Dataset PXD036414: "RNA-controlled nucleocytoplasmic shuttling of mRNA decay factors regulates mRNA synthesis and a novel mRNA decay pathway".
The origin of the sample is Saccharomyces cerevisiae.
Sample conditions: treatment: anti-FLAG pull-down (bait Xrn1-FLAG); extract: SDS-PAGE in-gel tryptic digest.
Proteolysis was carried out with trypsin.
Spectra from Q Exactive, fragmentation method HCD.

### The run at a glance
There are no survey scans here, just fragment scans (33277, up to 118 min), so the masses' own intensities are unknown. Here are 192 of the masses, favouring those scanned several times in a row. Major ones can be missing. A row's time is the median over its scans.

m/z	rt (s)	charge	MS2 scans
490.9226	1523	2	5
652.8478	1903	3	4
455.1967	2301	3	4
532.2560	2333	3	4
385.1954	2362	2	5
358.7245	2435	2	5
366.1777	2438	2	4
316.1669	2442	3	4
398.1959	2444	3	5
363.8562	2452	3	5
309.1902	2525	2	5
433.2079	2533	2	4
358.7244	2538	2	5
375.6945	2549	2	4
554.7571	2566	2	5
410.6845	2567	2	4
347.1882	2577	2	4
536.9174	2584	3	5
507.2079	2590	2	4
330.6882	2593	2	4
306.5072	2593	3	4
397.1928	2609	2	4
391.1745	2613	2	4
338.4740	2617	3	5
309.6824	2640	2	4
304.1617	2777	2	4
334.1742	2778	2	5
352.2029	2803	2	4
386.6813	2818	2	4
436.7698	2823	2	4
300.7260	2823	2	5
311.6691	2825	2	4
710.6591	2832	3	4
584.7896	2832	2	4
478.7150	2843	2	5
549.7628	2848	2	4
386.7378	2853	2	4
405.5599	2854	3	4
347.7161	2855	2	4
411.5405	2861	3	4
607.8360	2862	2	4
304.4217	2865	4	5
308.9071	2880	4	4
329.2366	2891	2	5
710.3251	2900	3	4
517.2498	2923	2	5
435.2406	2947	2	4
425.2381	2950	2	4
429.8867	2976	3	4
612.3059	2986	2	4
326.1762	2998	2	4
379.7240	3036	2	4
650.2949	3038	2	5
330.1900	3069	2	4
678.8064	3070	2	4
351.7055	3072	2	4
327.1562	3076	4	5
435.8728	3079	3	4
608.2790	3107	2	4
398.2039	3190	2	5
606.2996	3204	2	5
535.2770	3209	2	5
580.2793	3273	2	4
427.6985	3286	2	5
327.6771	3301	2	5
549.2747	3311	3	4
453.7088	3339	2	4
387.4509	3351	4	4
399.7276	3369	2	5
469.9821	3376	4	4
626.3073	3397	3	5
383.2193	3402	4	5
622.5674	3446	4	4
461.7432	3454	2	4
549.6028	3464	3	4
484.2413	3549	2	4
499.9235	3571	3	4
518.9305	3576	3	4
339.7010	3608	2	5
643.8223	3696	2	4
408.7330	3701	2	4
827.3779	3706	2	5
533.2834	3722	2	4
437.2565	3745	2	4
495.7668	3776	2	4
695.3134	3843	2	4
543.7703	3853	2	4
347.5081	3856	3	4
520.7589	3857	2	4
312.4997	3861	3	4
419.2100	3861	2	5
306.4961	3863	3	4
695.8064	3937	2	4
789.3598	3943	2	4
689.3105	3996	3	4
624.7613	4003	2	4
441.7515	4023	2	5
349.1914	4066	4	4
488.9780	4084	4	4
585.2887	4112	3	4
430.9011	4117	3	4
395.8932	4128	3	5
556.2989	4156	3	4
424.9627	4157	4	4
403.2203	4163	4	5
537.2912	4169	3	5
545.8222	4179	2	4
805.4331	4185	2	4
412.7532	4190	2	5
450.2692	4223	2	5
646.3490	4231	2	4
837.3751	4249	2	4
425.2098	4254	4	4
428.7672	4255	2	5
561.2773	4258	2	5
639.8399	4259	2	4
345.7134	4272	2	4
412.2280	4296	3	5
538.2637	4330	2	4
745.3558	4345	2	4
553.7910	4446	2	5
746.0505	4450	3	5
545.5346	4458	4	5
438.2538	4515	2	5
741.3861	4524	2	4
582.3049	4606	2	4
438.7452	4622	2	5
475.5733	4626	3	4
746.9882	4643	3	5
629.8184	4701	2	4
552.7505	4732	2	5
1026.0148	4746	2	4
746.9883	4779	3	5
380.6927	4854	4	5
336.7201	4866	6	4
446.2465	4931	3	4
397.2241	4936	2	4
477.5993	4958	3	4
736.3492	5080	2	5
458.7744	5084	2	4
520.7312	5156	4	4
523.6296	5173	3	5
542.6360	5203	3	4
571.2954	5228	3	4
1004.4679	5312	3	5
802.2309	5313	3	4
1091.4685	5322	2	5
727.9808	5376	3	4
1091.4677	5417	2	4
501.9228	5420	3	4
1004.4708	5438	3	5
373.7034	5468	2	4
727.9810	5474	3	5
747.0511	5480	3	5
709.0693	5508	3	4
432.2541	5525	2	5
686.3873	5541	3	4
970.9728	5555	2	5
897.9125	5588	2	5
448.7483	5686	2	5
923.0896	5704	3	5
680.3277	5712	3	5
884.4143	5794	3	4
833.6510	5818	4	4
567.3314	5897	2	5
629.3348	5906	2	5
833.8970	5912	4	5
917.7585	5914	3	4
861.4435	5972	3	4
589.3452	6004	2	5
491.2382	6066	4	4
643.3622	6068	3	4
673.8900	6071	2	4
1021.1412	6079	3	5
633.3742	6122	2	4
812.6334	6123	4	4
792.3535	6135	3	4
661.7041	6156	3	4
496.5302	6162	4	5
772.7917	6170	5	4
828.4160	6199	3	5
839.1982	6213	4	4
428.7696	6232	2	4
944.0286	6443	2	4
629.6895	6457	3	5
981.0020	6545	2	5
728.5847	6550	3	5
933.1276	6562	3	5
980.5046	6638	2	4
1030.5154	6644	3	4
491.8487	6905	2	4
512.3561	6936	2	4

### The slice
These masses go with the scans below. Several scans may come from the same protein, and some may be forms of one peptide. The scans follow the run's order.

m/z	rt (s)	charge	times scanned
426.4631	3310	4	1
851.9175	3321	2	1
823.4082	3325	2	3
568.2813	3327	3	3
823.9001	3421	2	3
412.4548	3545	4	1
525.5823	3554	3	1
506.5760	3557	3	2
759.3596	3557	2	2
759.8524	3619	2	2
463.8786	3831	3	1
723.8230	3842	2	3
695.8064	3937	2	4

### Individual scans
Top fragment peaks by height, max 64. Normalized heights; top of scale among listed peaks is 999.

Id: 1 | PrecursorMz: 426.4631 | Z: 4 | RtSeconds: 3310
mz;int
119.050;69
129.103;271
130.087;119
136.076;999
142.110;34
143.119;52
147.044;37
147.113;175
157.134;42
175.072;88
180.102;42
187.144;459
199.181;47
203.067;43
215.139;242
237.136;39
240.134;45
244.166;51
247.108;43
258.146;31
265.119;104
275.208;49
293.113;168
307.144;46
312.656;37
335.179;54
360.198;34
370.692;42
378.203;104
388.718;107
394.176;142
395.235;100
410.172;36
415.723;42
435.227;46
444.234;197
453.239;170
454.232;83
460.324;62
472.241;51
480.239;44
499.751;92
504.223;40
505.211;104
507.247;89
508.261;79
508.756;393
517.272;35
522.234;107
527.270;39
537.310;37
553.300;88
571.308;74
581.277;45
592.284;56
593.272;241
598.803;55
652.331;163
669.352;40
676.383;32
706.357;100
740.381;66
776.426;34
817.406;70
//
Annotated peaks: imm(Y) = 136.076, a2 = 187.144, y8-NH3²⁺ = 508.756, y1-H2O = 129.103, b2 = 215.139, y7-H2O²⁺ = 444.234, y1 = 147.113, y7²⁺ = 453.239, internal YE = 293.113, y1-NH3 = 130.087, y6²⁺ = 388.718, internal YE-CO = 265.119, b3 = 378.203, b4 = 507.247, y8-H2O²⁺ = 508.261, y3 = 460.324, y9²⁺ = 598.803, y2 = 275.208, y8²⁺ = 517.272, y6 = 776.426
Top hit: TIYEYQESNDK(+57.02)KK (70%)

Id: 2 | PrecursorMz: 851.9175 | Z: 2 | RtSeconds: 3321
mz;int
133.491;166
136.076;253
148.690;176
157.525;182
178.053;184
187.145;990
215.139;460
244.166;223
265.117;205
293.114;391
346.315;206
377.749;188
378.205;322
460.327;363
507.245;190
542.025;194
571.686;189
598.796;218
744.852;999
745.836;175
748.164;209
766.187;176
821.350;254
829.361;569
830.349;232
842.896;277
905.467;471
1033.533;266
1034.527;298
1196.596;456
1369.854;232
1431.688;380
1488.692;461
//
Annotated peaks: y11²⁺ = 744.852, a2 = 187.145, y7 = 905.467, y11 = 1488.692, b2 = 215.139, y9 = 1196.596, internal YE = 293.114, y3 = 460.327, b3 = 378.205, prec-H2O²⁺ = 842.896, y8 = 1033.533, imm(Y) = 136.076, y9²⁺ = 598.796, internal YE-CO = 265.117, b4 = 507.245
Top hit: TIYEYQESNDKK(+57.02)K (35%); else TIYEYQESNDK(+57.02)KK (35%)

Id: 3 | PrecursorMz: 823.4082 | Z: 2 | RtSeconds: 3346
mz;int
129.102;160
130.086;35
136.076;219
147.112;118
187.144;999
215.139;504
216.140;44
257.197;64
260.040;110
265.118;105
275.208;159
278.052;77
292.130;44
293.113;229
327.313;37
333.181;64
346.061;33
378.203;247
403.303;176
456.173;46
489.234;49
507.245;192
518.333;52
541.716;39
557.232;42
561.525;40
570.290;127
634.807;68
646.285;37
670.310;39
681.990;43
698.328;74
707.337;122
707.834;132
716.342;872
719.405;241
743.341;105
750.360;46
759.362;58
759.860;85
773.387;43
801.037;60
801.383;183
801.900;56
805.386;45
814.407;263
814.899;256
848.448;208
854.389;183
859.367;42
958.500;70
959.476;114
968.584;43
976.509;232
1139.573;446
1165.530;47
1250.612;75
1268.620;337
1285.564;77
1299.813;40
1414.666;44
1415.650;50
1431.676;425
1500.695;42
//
Annotated peaks: a2 = 187.144, y11²⁺ = 716.342, b2 = 215.139, y9 = 1139.573, y11 = 1431.676, y10 = 1268.620, prec-H2O²⁺ = 814.407, prec-NH3²⁺ = 814.899, b3 = 378.203, y6 = 719.405, y8 = 976.509, internal YE = 293.113, imm(Y) = 136.076, y7 = 848.448, b4 = 507.245, y3 = 403.303, y1-H2O = 129.102, y2 = 275.208, y11-NH3²⁺ = 707.834, y9²⁺ = 570.290, y11-H2O²⁺ = 707.337, y1 = 147.112, y8-NH3 = 959.476, internal YE-CO = 265.118, y10-H2O = 1250.612, y8-H2O = 958.500, y10²⁺ = 634.807, y2-H2O = 257.197, y4 = 518.333, b4-H2O = 489.234, b12²⁺ = 750.360, internal YQ = 292.130, b5 = 670.310, y1-NH3 = 130.086
Top hit: TIYEYQESNDKKK (99%)

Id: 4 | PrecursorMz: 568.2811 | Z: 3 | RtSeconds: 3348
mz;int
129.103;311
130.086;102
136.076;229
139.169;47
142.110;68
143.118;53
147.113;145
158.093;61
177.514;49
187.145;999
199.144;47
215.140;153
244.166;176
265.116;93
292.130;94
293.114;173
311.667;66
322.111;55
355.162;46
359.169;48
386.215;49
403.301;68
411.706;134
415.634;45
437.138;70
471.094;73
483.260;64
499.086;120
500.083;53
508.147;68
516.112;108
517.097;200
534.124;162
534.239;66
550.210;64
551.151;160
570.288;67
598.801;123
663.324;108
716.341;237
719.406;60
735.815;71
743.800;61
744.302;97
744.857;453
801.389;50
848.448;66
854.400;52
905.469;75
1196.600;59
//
Compared with scan 3, the neutral mass is about 57.02 Da heavier. Shared peaks include scan 3's b2, y1, y3 and y6. Moved by the same mass, divided by the ion's charge: scan 3's y7 to 905.469, y9 to 1196.600, y9²⁺ to 598.801, y10²⁺ to 663.324, y11²⁺ to 744.857.
Annotated peaks: a2 = 187.145, y11²⁺ = 744.857, y1-H2O = 129.103, imm(Y) = 136.076, internal YE = 293.114, b2 = 215.140, y1 = 147.113, y9²⁺ = 598.801, y10²⁺ = 663.324, y1-NH3 = 130.086, internal YQ = 292.130, y7 = 905.469, y3 = 403.301, y6 = 719.406, y9 = 1196.600, y12²⁺ = 801.389
Top hit: TIYEYQE(+57.02)SNDKKK (60%); else TIYE(+57.02)YQESNDKKK (5%)

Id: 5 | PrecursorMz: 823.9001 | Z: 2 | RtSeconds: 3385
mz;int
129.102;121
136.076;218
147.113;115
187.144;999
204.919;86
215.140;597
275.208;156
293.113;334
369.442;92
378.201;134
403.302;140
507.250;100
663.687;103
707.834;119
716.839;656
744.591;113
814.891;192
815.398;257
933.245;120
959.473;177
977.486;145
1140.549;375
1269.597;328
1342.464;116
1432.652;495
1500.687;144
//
Relative to scan 3, the neutral mass is about 0.98 Da heavier. Recurring here: scan 3's b2, b3, b4, y1, y2 and y3. Shifted by that mass, divided by the ion's charge: scan 3's y8 to 977.486, y9 to 1140.549, y10 to 1269.597, y11 to 1432.652, y11²⁺ to 716.839.
Annotated peaks: a2 = 187.144, y11²⁺ = 716.839, b2 = 215.140, y11 = 1432.652, y9 = 1140.549, internal YE = 293.113, y10 = 1269.597, prec-NH3²⁺ = 815.398, imm(Y) = 136.076, prec-H2O²⁺ = 814.891, y8-H2O = 959.473, y2 = 275.208, y8 = 977.486, b12 = 1500.687, y3 = 403.302, b3 = 378.201, y1-H2O = 129.102, y11-H2O²⁺ = 707.834, y1 = 147.113, b4 = 507.250
Top hit: TIYEYQ(+0.98)ESNDKKK (55%); else TIYEYQESN(+0.98)DKKK (40%)

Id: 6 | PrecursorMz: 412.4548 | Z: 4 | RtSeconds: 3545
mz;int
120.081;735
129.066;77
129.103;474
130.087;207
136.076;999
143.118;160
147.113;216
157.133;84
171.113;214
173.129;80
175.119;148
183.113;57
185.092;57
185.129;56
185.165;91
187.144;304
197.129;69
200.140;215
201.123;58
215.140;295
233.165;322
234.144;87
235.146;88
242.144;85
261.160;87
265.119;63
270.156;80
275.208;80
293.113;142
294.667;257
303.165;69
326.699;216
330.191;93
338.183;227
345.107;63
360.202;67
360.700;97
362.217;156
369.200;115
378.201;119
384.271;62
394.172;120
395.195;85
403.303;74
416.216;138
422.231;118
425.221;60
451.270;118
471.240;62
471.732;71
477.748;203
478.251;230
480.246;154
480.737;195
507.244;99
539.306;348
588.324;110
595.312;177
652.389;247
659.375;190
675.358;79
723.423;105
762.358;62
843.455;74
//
Relative to scan 3, this peptide measures about 0.99 Da heavier. Recurring here: that scan's b2, b3, b4, y1, y2 and y3.
Annotated peaks: imm(Y) = 136.076, y1-H2O = 129.103, a2 = 187.144, b2 = 215.140, y1 = 147.113, y1-NH3 = 130.087, y8-NH3²⁺ = 480.737, y8-H2O²⁺ = 480.246, y7-H2O²⁺ = 416.216, b3 = 378.201, b4 = 507.244, y6²⁺ = 360.700, y2 = 275.208, y3 = 403.303, b2-H2O = 197.129, y7²⁺ = 425.221
Top hit: TIYEYQESN(+0.98)DKKK (85%); else TIYEYQ(+0.98)ESNDKKK (5%)

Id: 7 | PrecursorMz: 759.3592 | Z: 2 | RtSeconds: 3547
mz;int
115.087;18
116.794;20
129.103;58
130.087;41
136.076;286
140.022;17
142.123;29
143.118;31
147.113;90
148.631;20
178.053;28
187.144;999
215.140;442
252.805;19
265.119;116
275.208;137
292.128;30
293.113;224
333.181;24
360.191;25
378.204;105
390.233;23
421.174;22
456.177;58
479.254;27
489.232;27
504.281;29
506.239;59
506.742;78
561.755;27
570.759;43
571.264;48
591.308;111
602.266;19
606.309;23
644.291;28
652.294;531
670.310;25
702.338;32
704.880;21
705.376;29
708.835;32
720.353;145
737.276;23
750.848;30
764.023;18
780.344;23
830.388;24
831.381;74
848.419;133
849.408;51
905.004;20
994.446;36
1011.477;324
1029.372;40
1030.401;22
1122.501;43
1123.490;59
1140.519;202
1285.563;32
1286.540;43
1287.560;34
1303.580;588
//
Against scan 3, the neutral mass is about 128.10 Da lighter. The peaks in common include scan 3's b2, b3, b5, y1 and y2. Moved by the same mass: that scan's y4 to 390.233 (y3 here), y6 to 591.308 (y5 here), y7 to 720.353 (y6 here), y8 to 848.419 (y7 here), y9 to 1011.477 (y8 here).
Annotated peaks: a2 = 187.144, y10 = 1303.580, y10²⁺ = 652.294, b2 = 215.140, y8 = 1011.477, imm(Y) = 136.076, internal YE = 293.113, y9 = 1140.519, y6 = 720.353, y2 = 275.208, y7 = 848.419, internal YE-CO = 265.119, y5 = 591.308, b3 = 378.204, y1 = 147.113, y7-NH3 = 831.381, y9-NH3 = 1123.490, y8²⁺ = 506.239, internal YEY = 456.177, y1-H2O = 129.103, y9²⁺ 13C = 571.264, y9-H2O = 1122.501, y10-NH3 = 1286.540, y9²⁺ = 570.759, y1-NH3 = 130.087, y8-NH3 = 994.446, y6-H2O = 702.338, y10-H2O = 1285.563, y11²⁺ = 708.835, prec-NH3²⁺ = 750.848, internal YQ = 292.128, y4 = 504.281, y9-H2O²⁺ = 561.755, b4-H2O = 489.232, b3-H2O = 360.191, b5 = 670.310, y3 = 390.233, internal EYQ = 421.174
Top hit: TIYEYQESNDKK (99%)

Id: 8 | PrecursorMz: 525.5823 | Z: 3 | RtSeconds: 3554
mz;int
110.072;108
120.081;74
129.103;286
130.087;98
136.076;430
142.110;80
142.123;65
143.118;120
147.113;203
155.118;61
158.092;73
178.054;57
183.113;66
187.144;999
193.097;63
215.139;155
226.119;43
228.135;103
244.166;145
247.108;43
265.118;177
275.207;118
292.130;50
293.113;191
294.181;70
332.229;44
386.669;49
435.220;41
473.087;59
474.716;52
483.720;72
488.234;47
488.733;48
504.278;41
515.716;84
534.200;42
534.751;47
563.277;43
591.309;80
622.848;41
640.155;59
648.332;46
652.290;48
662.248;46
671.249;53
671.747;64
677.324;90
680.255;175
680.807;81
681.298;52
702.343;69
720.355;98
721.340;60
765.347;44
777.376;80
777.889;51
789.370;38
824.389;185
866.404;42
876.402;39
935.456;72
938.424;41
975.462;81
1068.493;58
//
Annotated peaks: a2 = 187.144, imm(Y) = 136.076, y1-H2O = 129.103, y1 = 147.113, b2 = 215.139, y2 = 275.207, y1-NH3 = 130.087, y10²⁺ = 680.807, y6 = 777.376, y5 = 591.309, y8 = 1068.493, y8²⁺ = 534.751, y4 = 504.278
Top hit: TIYEYQE(+57.02)SNDKK (40%); else TIYEYQESNDK(+57.02)K (10%)

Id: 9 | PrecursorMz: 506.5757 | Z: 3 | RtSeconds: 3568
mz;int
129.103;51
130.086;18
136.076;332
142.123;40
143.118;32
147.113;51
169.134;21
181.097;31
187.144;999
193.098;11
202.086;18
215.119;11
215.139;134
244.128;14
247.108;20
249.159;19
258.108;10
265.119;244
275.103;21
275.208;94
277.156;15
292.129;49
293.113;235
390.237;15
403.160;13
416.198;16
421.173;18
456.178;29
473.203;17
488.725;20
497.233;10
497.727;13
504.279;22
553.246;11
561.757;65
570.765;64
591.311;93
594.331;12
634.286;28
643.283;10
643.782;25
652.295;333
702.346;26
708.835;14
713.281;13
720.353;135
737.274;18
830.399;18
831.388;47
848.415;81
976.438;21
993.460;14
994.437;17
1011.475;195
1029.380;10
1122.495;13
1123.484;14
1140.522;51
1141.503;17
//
Same neutral mass as scan 7, at another charge and at about the same time. The peaks in common include scan 7's y5, y6, y7, y8, y9, y9²⁺, y10²⁺ and y11²⁺.
Annotated peaks: a2 = 187.144, y10²⁺ = 652.295, imm(Y) = 136.076, internal YE-CO = 265.119, internal YE = 293.113, y8 = 1011.475, y6 = 720.353, b2 = 215.139, y2 = 275.208, y5 = 591.311, y7 = 848.415, y9-H2O²⁺ = 561.757, y9²⁺ = 570.765, y1-H2O = 129.103, y9 = 1140.522, y1 = 147.113, internal YQ = 292.129, y7-NH3 = 831.388, internal YEY = 456.178, y6-H2O = 702.346, y10-NH3²⁺ = 643.782, y4 = 504.279, internal YE-H2O = 275.103, internal IY-CO = 249.159, y1-NH3 = 130.086, internal EYQ = 421.173, y7-H2O = 830.399, y7-NH3²⁺ = 416.198, internal IY = 277.156, y3 = 390.237, y8-H2O = 993.460, y4-NH3²⁺ = 244.128, y11²⁺ = 708.835, y9-NH3 = 1123.484, internal EYQ-H2O = 403.160, y8-NH3²⁺ = 497.727, y8-H2O²⁺ = 497.233, internal QE = 258.108, y10-H2O²⁺ = 643.283
Top hit: TIYEYQESNDKK (99%)

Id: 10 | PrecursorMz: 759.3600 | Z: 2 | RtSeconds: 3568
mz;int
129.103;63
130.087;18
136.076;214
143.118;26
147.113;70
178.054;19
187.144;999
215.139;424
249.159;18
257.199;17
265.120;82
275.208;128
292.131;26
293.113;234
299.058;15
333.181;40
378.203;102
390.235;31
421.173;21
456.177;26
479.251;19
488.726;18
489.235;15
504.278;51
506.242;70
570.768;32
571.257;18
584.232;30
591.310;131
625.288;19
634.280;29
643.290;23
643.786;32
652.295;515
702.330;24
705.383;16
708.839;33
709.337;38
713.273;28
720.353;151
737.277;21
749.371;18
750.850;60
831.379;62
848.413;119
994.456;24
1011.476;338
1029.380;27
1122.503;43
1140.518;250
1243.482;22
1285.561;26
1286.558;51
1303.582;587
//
Same neutral mass as scan 9, in a different charge state and at about the same time. Shared peaks include that scan's y5, y6, y7, y8, y9, y9²⁺, y10²⁺ and y11²⁺.
Annotated peaks: a2 = 187.144, y10 = 1303.582, y10²⁺ = 652.295, b2 = 215.139, y8 = 1011.476, y9 = 1140.518, internal YE = 293.113, imm(Y) = 136.076, y6 = 720.353, y5 = 591.310, y2 = 275.208, y7 = 848.413, b3 = 378.203, internal YE-CO = 265.120, y1 = 147.113, y8²⁺ = 506.242, y1-H2O = 129.103, y7-NH3 = 831.379, prec-NH3²⁺ = 750.850, y4 = 504.278, y10-NH3 = 1286.558, y9-H2O = 1122.503, y11²⁺ 13C = 709.337, y11²⁺ = 708.839, y10-NH3²⁺ = 643.786, y9²⁺ = 570.768, y3 = 390.235, internal YEYQ = 584.232, y10-H2O = 1285.561, internal YQ = 292.131, internal YEY = 456.177, y8-NH3 = 994.456, y10-H2O²⁺ = 643.290, internal EYQ = 421.173, y1-NH3 = 130.087, y2-H2O = 257.199, b4-H2O = 489.235
Top hit: TIYEYQESNDKK (99%)

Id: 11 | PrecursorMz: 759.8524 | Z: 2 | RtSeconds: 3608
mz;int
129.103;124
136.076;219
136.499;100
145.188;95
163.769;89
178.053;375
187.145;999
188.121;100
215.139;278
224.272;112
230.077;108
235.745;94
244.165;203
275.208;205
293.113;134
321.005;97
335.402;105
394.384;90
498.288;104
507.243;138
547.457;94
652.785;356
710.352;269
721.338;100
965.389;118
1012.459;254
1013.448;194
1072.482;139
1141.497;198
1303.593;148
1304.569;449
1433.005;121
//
Relative to scan 10, the neutral mass is about 0.98 Da heavier. The peaks in common include scan 10's b2 and y2. Moved by the same mass, divided by the ion's charge: that scan's y6 to 721.338, y8 to 1012.459, y9 to 1141.497, y10 to 1304.569, y10²⁺ to 652.785.
Annotated peaks: a2 = 187.145, y10 = 1304.569, y10²⁺ = 652.785, b2 = 215.139, y8 = 1012.459, imm(Y) = 136.076, y2 = 275.208, y9 = 1141.497, b4 = 507.243, internal YE = 293.113, y1-H2O = 129.103, y6 = 721.338
Top hit: TIYEYQESN(+0.98)DKK (80%)

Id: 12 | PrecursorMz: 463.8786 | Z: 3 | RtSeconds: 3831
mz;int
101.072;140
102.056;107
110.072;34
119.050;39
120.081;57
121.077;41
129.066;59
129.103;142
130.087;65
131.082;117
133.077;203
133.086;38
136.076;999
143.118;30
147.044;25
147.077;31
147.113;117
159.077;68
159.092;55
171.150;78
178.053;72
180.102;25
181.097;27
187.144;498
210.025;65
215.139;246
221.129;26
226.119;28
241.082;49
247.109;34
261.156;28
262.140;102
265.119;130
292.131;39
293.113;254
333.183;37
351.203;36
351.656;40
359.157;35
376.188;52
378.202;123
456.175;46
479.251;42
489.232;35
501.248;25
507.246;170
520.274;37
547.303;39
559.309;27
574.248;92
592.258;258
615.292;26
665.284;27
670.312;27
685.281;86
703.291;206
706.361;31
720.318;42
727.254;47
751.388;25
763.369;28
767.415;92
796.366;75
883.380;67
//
Against scan 7, this peptide measures about 128.09 Da lighter. Recurring here: that scan's b2, b3, b5 and y1. Moved by the same mass: that scan's y3 to 262.140 (y2 here), y6 to 592.258 (y5 here), y7 to 720.318 (y6 here), y8 to 883.380 (y7 here).
Annotated peaks: imm(Y) = 136.076, a2 = 187.144, y5 = 592.258, internal YE = 293.113, b2 = 215.139, y6-NH3 = 703.291, b4 = 507.246, y1-H2O = 129.103, imm(Q) = 101.072, internal YE-CO = 265.119, b3 = 378.202, y1 = 147.113, imm(E) = 102.056, y2 = 262.140, y5-H2O = 574.248, y7 = 883.380, y1-NH3 = 130.087, internal YEY = 456.175, y6 = 720.318, a4 = 479.251, y6-H2O²⁺ = 351.656, internal YQ = 292.131, b4-H2O = 489.232, y3-NH3 = 359.157, b5 = 670.312
Top hit: TIYEYQESNDK (99%)

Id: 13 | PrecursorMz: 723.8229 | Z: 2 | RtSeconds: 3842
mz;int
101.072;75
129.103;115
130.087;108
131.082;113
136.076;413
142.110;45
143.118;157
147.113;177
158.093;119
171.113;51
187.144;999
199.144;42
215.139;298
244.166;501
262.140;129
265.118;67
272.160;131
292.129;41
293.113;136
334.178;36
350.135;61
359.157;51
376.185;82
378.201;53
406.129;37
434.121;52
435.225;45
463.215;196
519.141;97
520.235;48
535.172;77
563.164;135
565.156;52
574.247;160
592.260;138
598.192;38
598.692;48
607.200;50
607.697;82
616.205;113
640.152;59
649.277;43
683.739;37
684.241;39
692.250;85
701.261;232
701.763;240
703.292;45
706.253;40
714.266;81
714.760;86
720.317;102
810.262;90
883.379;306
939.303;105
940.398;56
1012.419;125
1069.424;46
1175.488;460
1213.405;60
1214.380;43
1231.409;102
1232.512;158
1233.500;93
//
Annotated peaks: nothing assigned
Top hit: no reliable match

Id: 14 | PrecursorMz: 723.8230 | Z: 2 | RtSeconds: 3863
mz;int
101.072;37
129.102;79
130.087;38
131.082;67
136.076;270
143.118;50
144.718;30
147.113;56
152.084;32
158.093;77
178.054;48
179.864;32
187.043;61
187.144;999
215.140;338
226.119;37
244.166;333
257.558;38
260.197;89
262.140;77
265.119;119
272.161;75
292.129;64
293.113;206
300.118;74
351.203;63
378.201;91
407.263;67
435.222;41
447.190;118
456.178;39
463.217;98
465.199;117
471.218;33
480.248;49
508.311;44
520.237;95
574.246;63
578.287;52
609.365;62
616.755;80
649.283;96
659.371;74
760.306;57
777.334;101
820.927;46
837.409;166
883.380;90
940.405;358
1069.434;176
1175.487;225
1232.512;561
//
Against scan 12, the neutral mass is about 57.02 Da heavier. Recurring here: that scan's b2, b3, y1 and y2. Moved by the same mass: that scan's y5 to 649.283, y6 to 777.334, y7 to 940.405.
Annotated peaks: a2 = 187.144, y9 = 1232.512, y7 = 940.405, b2 = 215.140, imm(Y) = 136.076, internal YE = 293.113, y8 = 1069.434, internal YE-CO = 265.119, y6 = 777.334, y4 = 463.217, y5 = 649.283, b3 = 378.201, y9²⁺ = 616.755, y1-H2O = 129.102, y2 = 262.140, internal YQ = 292.129, y6-NH3 = 760.306, y1 = 147.113, internal YEY = 456.178, y1-NH3 = 130.087, imm(Q) = 101.072
Top hit: TIYEYQE(+57.02)SNDK (60%); else TIYEYQESND(+57.02)K (10%)

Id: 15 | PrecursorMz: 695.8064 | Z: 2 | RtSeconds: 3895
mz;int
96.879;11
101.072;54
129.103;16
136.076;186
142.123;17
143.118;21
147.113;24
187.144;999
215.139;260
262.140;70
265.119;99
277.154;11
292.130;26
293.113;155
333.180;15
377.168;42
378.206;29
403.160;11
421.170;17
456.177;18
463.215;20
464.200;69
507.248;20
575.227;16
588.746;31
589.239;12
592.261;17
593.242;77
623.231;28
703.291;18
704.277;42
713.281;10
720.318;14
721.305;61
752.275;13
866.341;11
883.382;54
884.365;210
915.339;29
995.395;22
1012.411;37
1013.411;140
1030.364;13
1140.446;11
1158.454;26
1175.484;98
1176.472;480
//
Compared with scan 12, this peptide measures about 0.98 Da heavier. The peaks in common include scan 12's b2, b3, b4, y1 and y2. Moved by the same mass: scan 12's y5 to 593.242, y6 to 721.305, y7 to 884.365.
Annotated peaks: a2 = 187.144, y9 = 1176.472, b2 = 215.139, y7 = 884.365, imm(Y) = 136.076, internal YE = 293.113, y8 = 1013.411, internal YE-CO = 265.119, y5 = 593.242, y2 = 262.140, y4 = 464.200, y6 = 721.305, imm(Q) = 101.072, y6-NH3 = 704.277, y3 = 377.168, y9²⁺ = 588.746, b3 = 378.206, y9-H2O = 1158.454, internal YQ = 292.130, y1 = 147.113, y8-H2O = 995.395, b4 = 507.248, y6-H2O = 703.291, internal YEY = 456.177, internal EYQ = 421.170, y1-H2O = 129.103, y5-H2O = 575.227, internal IY = 277.154, internal EYQ-H2O = 403.160
Top hit: TIYEYQESN(+0.98)DK (99%)

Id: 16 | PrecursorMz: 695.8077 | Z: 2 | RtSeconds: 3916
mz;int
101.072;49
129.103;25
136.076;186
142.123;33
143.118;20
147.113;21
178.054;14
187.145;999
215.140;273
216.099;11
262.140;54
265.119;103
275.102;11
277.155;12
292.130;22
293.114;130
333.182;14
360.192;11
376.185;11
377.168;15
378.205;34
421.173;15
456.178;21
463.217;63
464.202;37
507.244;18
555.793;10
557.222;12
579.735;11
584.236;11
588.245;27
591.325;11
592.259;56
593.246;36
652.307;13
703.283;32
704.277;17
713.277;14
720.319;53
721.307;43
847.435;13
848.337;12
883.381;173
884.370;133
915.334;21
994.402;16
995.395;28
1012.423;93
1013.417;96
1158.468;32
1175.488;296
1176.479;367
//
The same precursor as scan 15 and at about the same time. Shared peaks include scan 15's y2, y3, y4, y5, y6, y7, y8 and y9.
Annotated peaks: a2 = 187.145, y9 = 1176.479, b2 = 215.140, imm(Y) = 136.076, y7 = 884.370, internal YE = 293.114, internal YE-CO = 265.119, y8 = 1013.417, y2 = 262.140, imm(Q) = 101.072, y6 = 721.307, y4 = 464.202, y5 = 593.246, b3 = 378.205, y6-H2O = 703.283, y9-H2O = 1158.468, y8-H2O = 995.395, y1-H2O = 129.103, internal YQ = 292.130, y1 = 147.113, internal YEY = 456.178, b4 = 507.244, y6-NH3 = 704.277, internal EYQ = 421.173, y3 = 377.168, b5-H2O = 652.307, internal IY = 277.155, internal YEYQ = 584.236, y9-H2O²⁺ = 579.735, b3-H2O = 360.192
Top hit: TIYEYQESN(+0.98)DK (50%); else TIYEYQ(+0.98)ESNDK (35%); else TIYEYQESNDK picked at isotope +1 (10%)

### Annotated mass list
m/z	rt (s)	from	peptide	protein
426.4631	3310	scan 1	TIYEYQESNDK(+57.02)KK (uncertain)	XRN1, if the peptide is right
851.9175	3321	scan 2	TIYEYQESNDKK(+57.02)K (only a guess)	XRN1, if the peptide is right
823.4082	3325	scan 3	TIYEYQESNDKKK	XRN1
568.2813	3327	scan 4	TIYEYQE(+57.02)SNDKKK (uncertain)	XRN1, if the peptide is right
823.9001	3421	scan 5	TIYEYQ(+0.98)ESNDKKK (site uncertain)	XRN1
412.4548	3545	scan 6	TIYEYQESN(+0.98)DKKK (site uncertain)	XRN1
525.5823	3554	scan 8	TIYEYQE(+57.02)SNDKK (only a guess)	XRN1, if the peptide is right
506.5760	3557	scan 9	TIYEYQESNDKK	XRN1
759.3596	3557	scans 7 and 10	TIYEYQESNDKK	XRN1
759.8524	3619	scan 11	TIYEYQESN(+0.98)DKK (uncertain)	XRN1, if the peptide is right
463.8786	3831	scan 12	TIYEYQESNDK	XRN1
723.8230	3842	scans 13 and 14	TIYEYQE(+57.02)SNDK (uncertain)	XRN1, if the peptide is right
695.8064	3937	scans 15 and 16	TIYEYQESN(+0.98)DK	XRN1

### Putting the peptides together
- Scans 3, 5, 6, 7, 9, 10, 12, 15 and 16: 3 peptides of 5'-3' exoribonuclease 1 (XRN1, P22147). These scans cover residues 814-826 of its 1528 residues. Scans 1, 2, 4, 8, 11 and 14 may belong here too.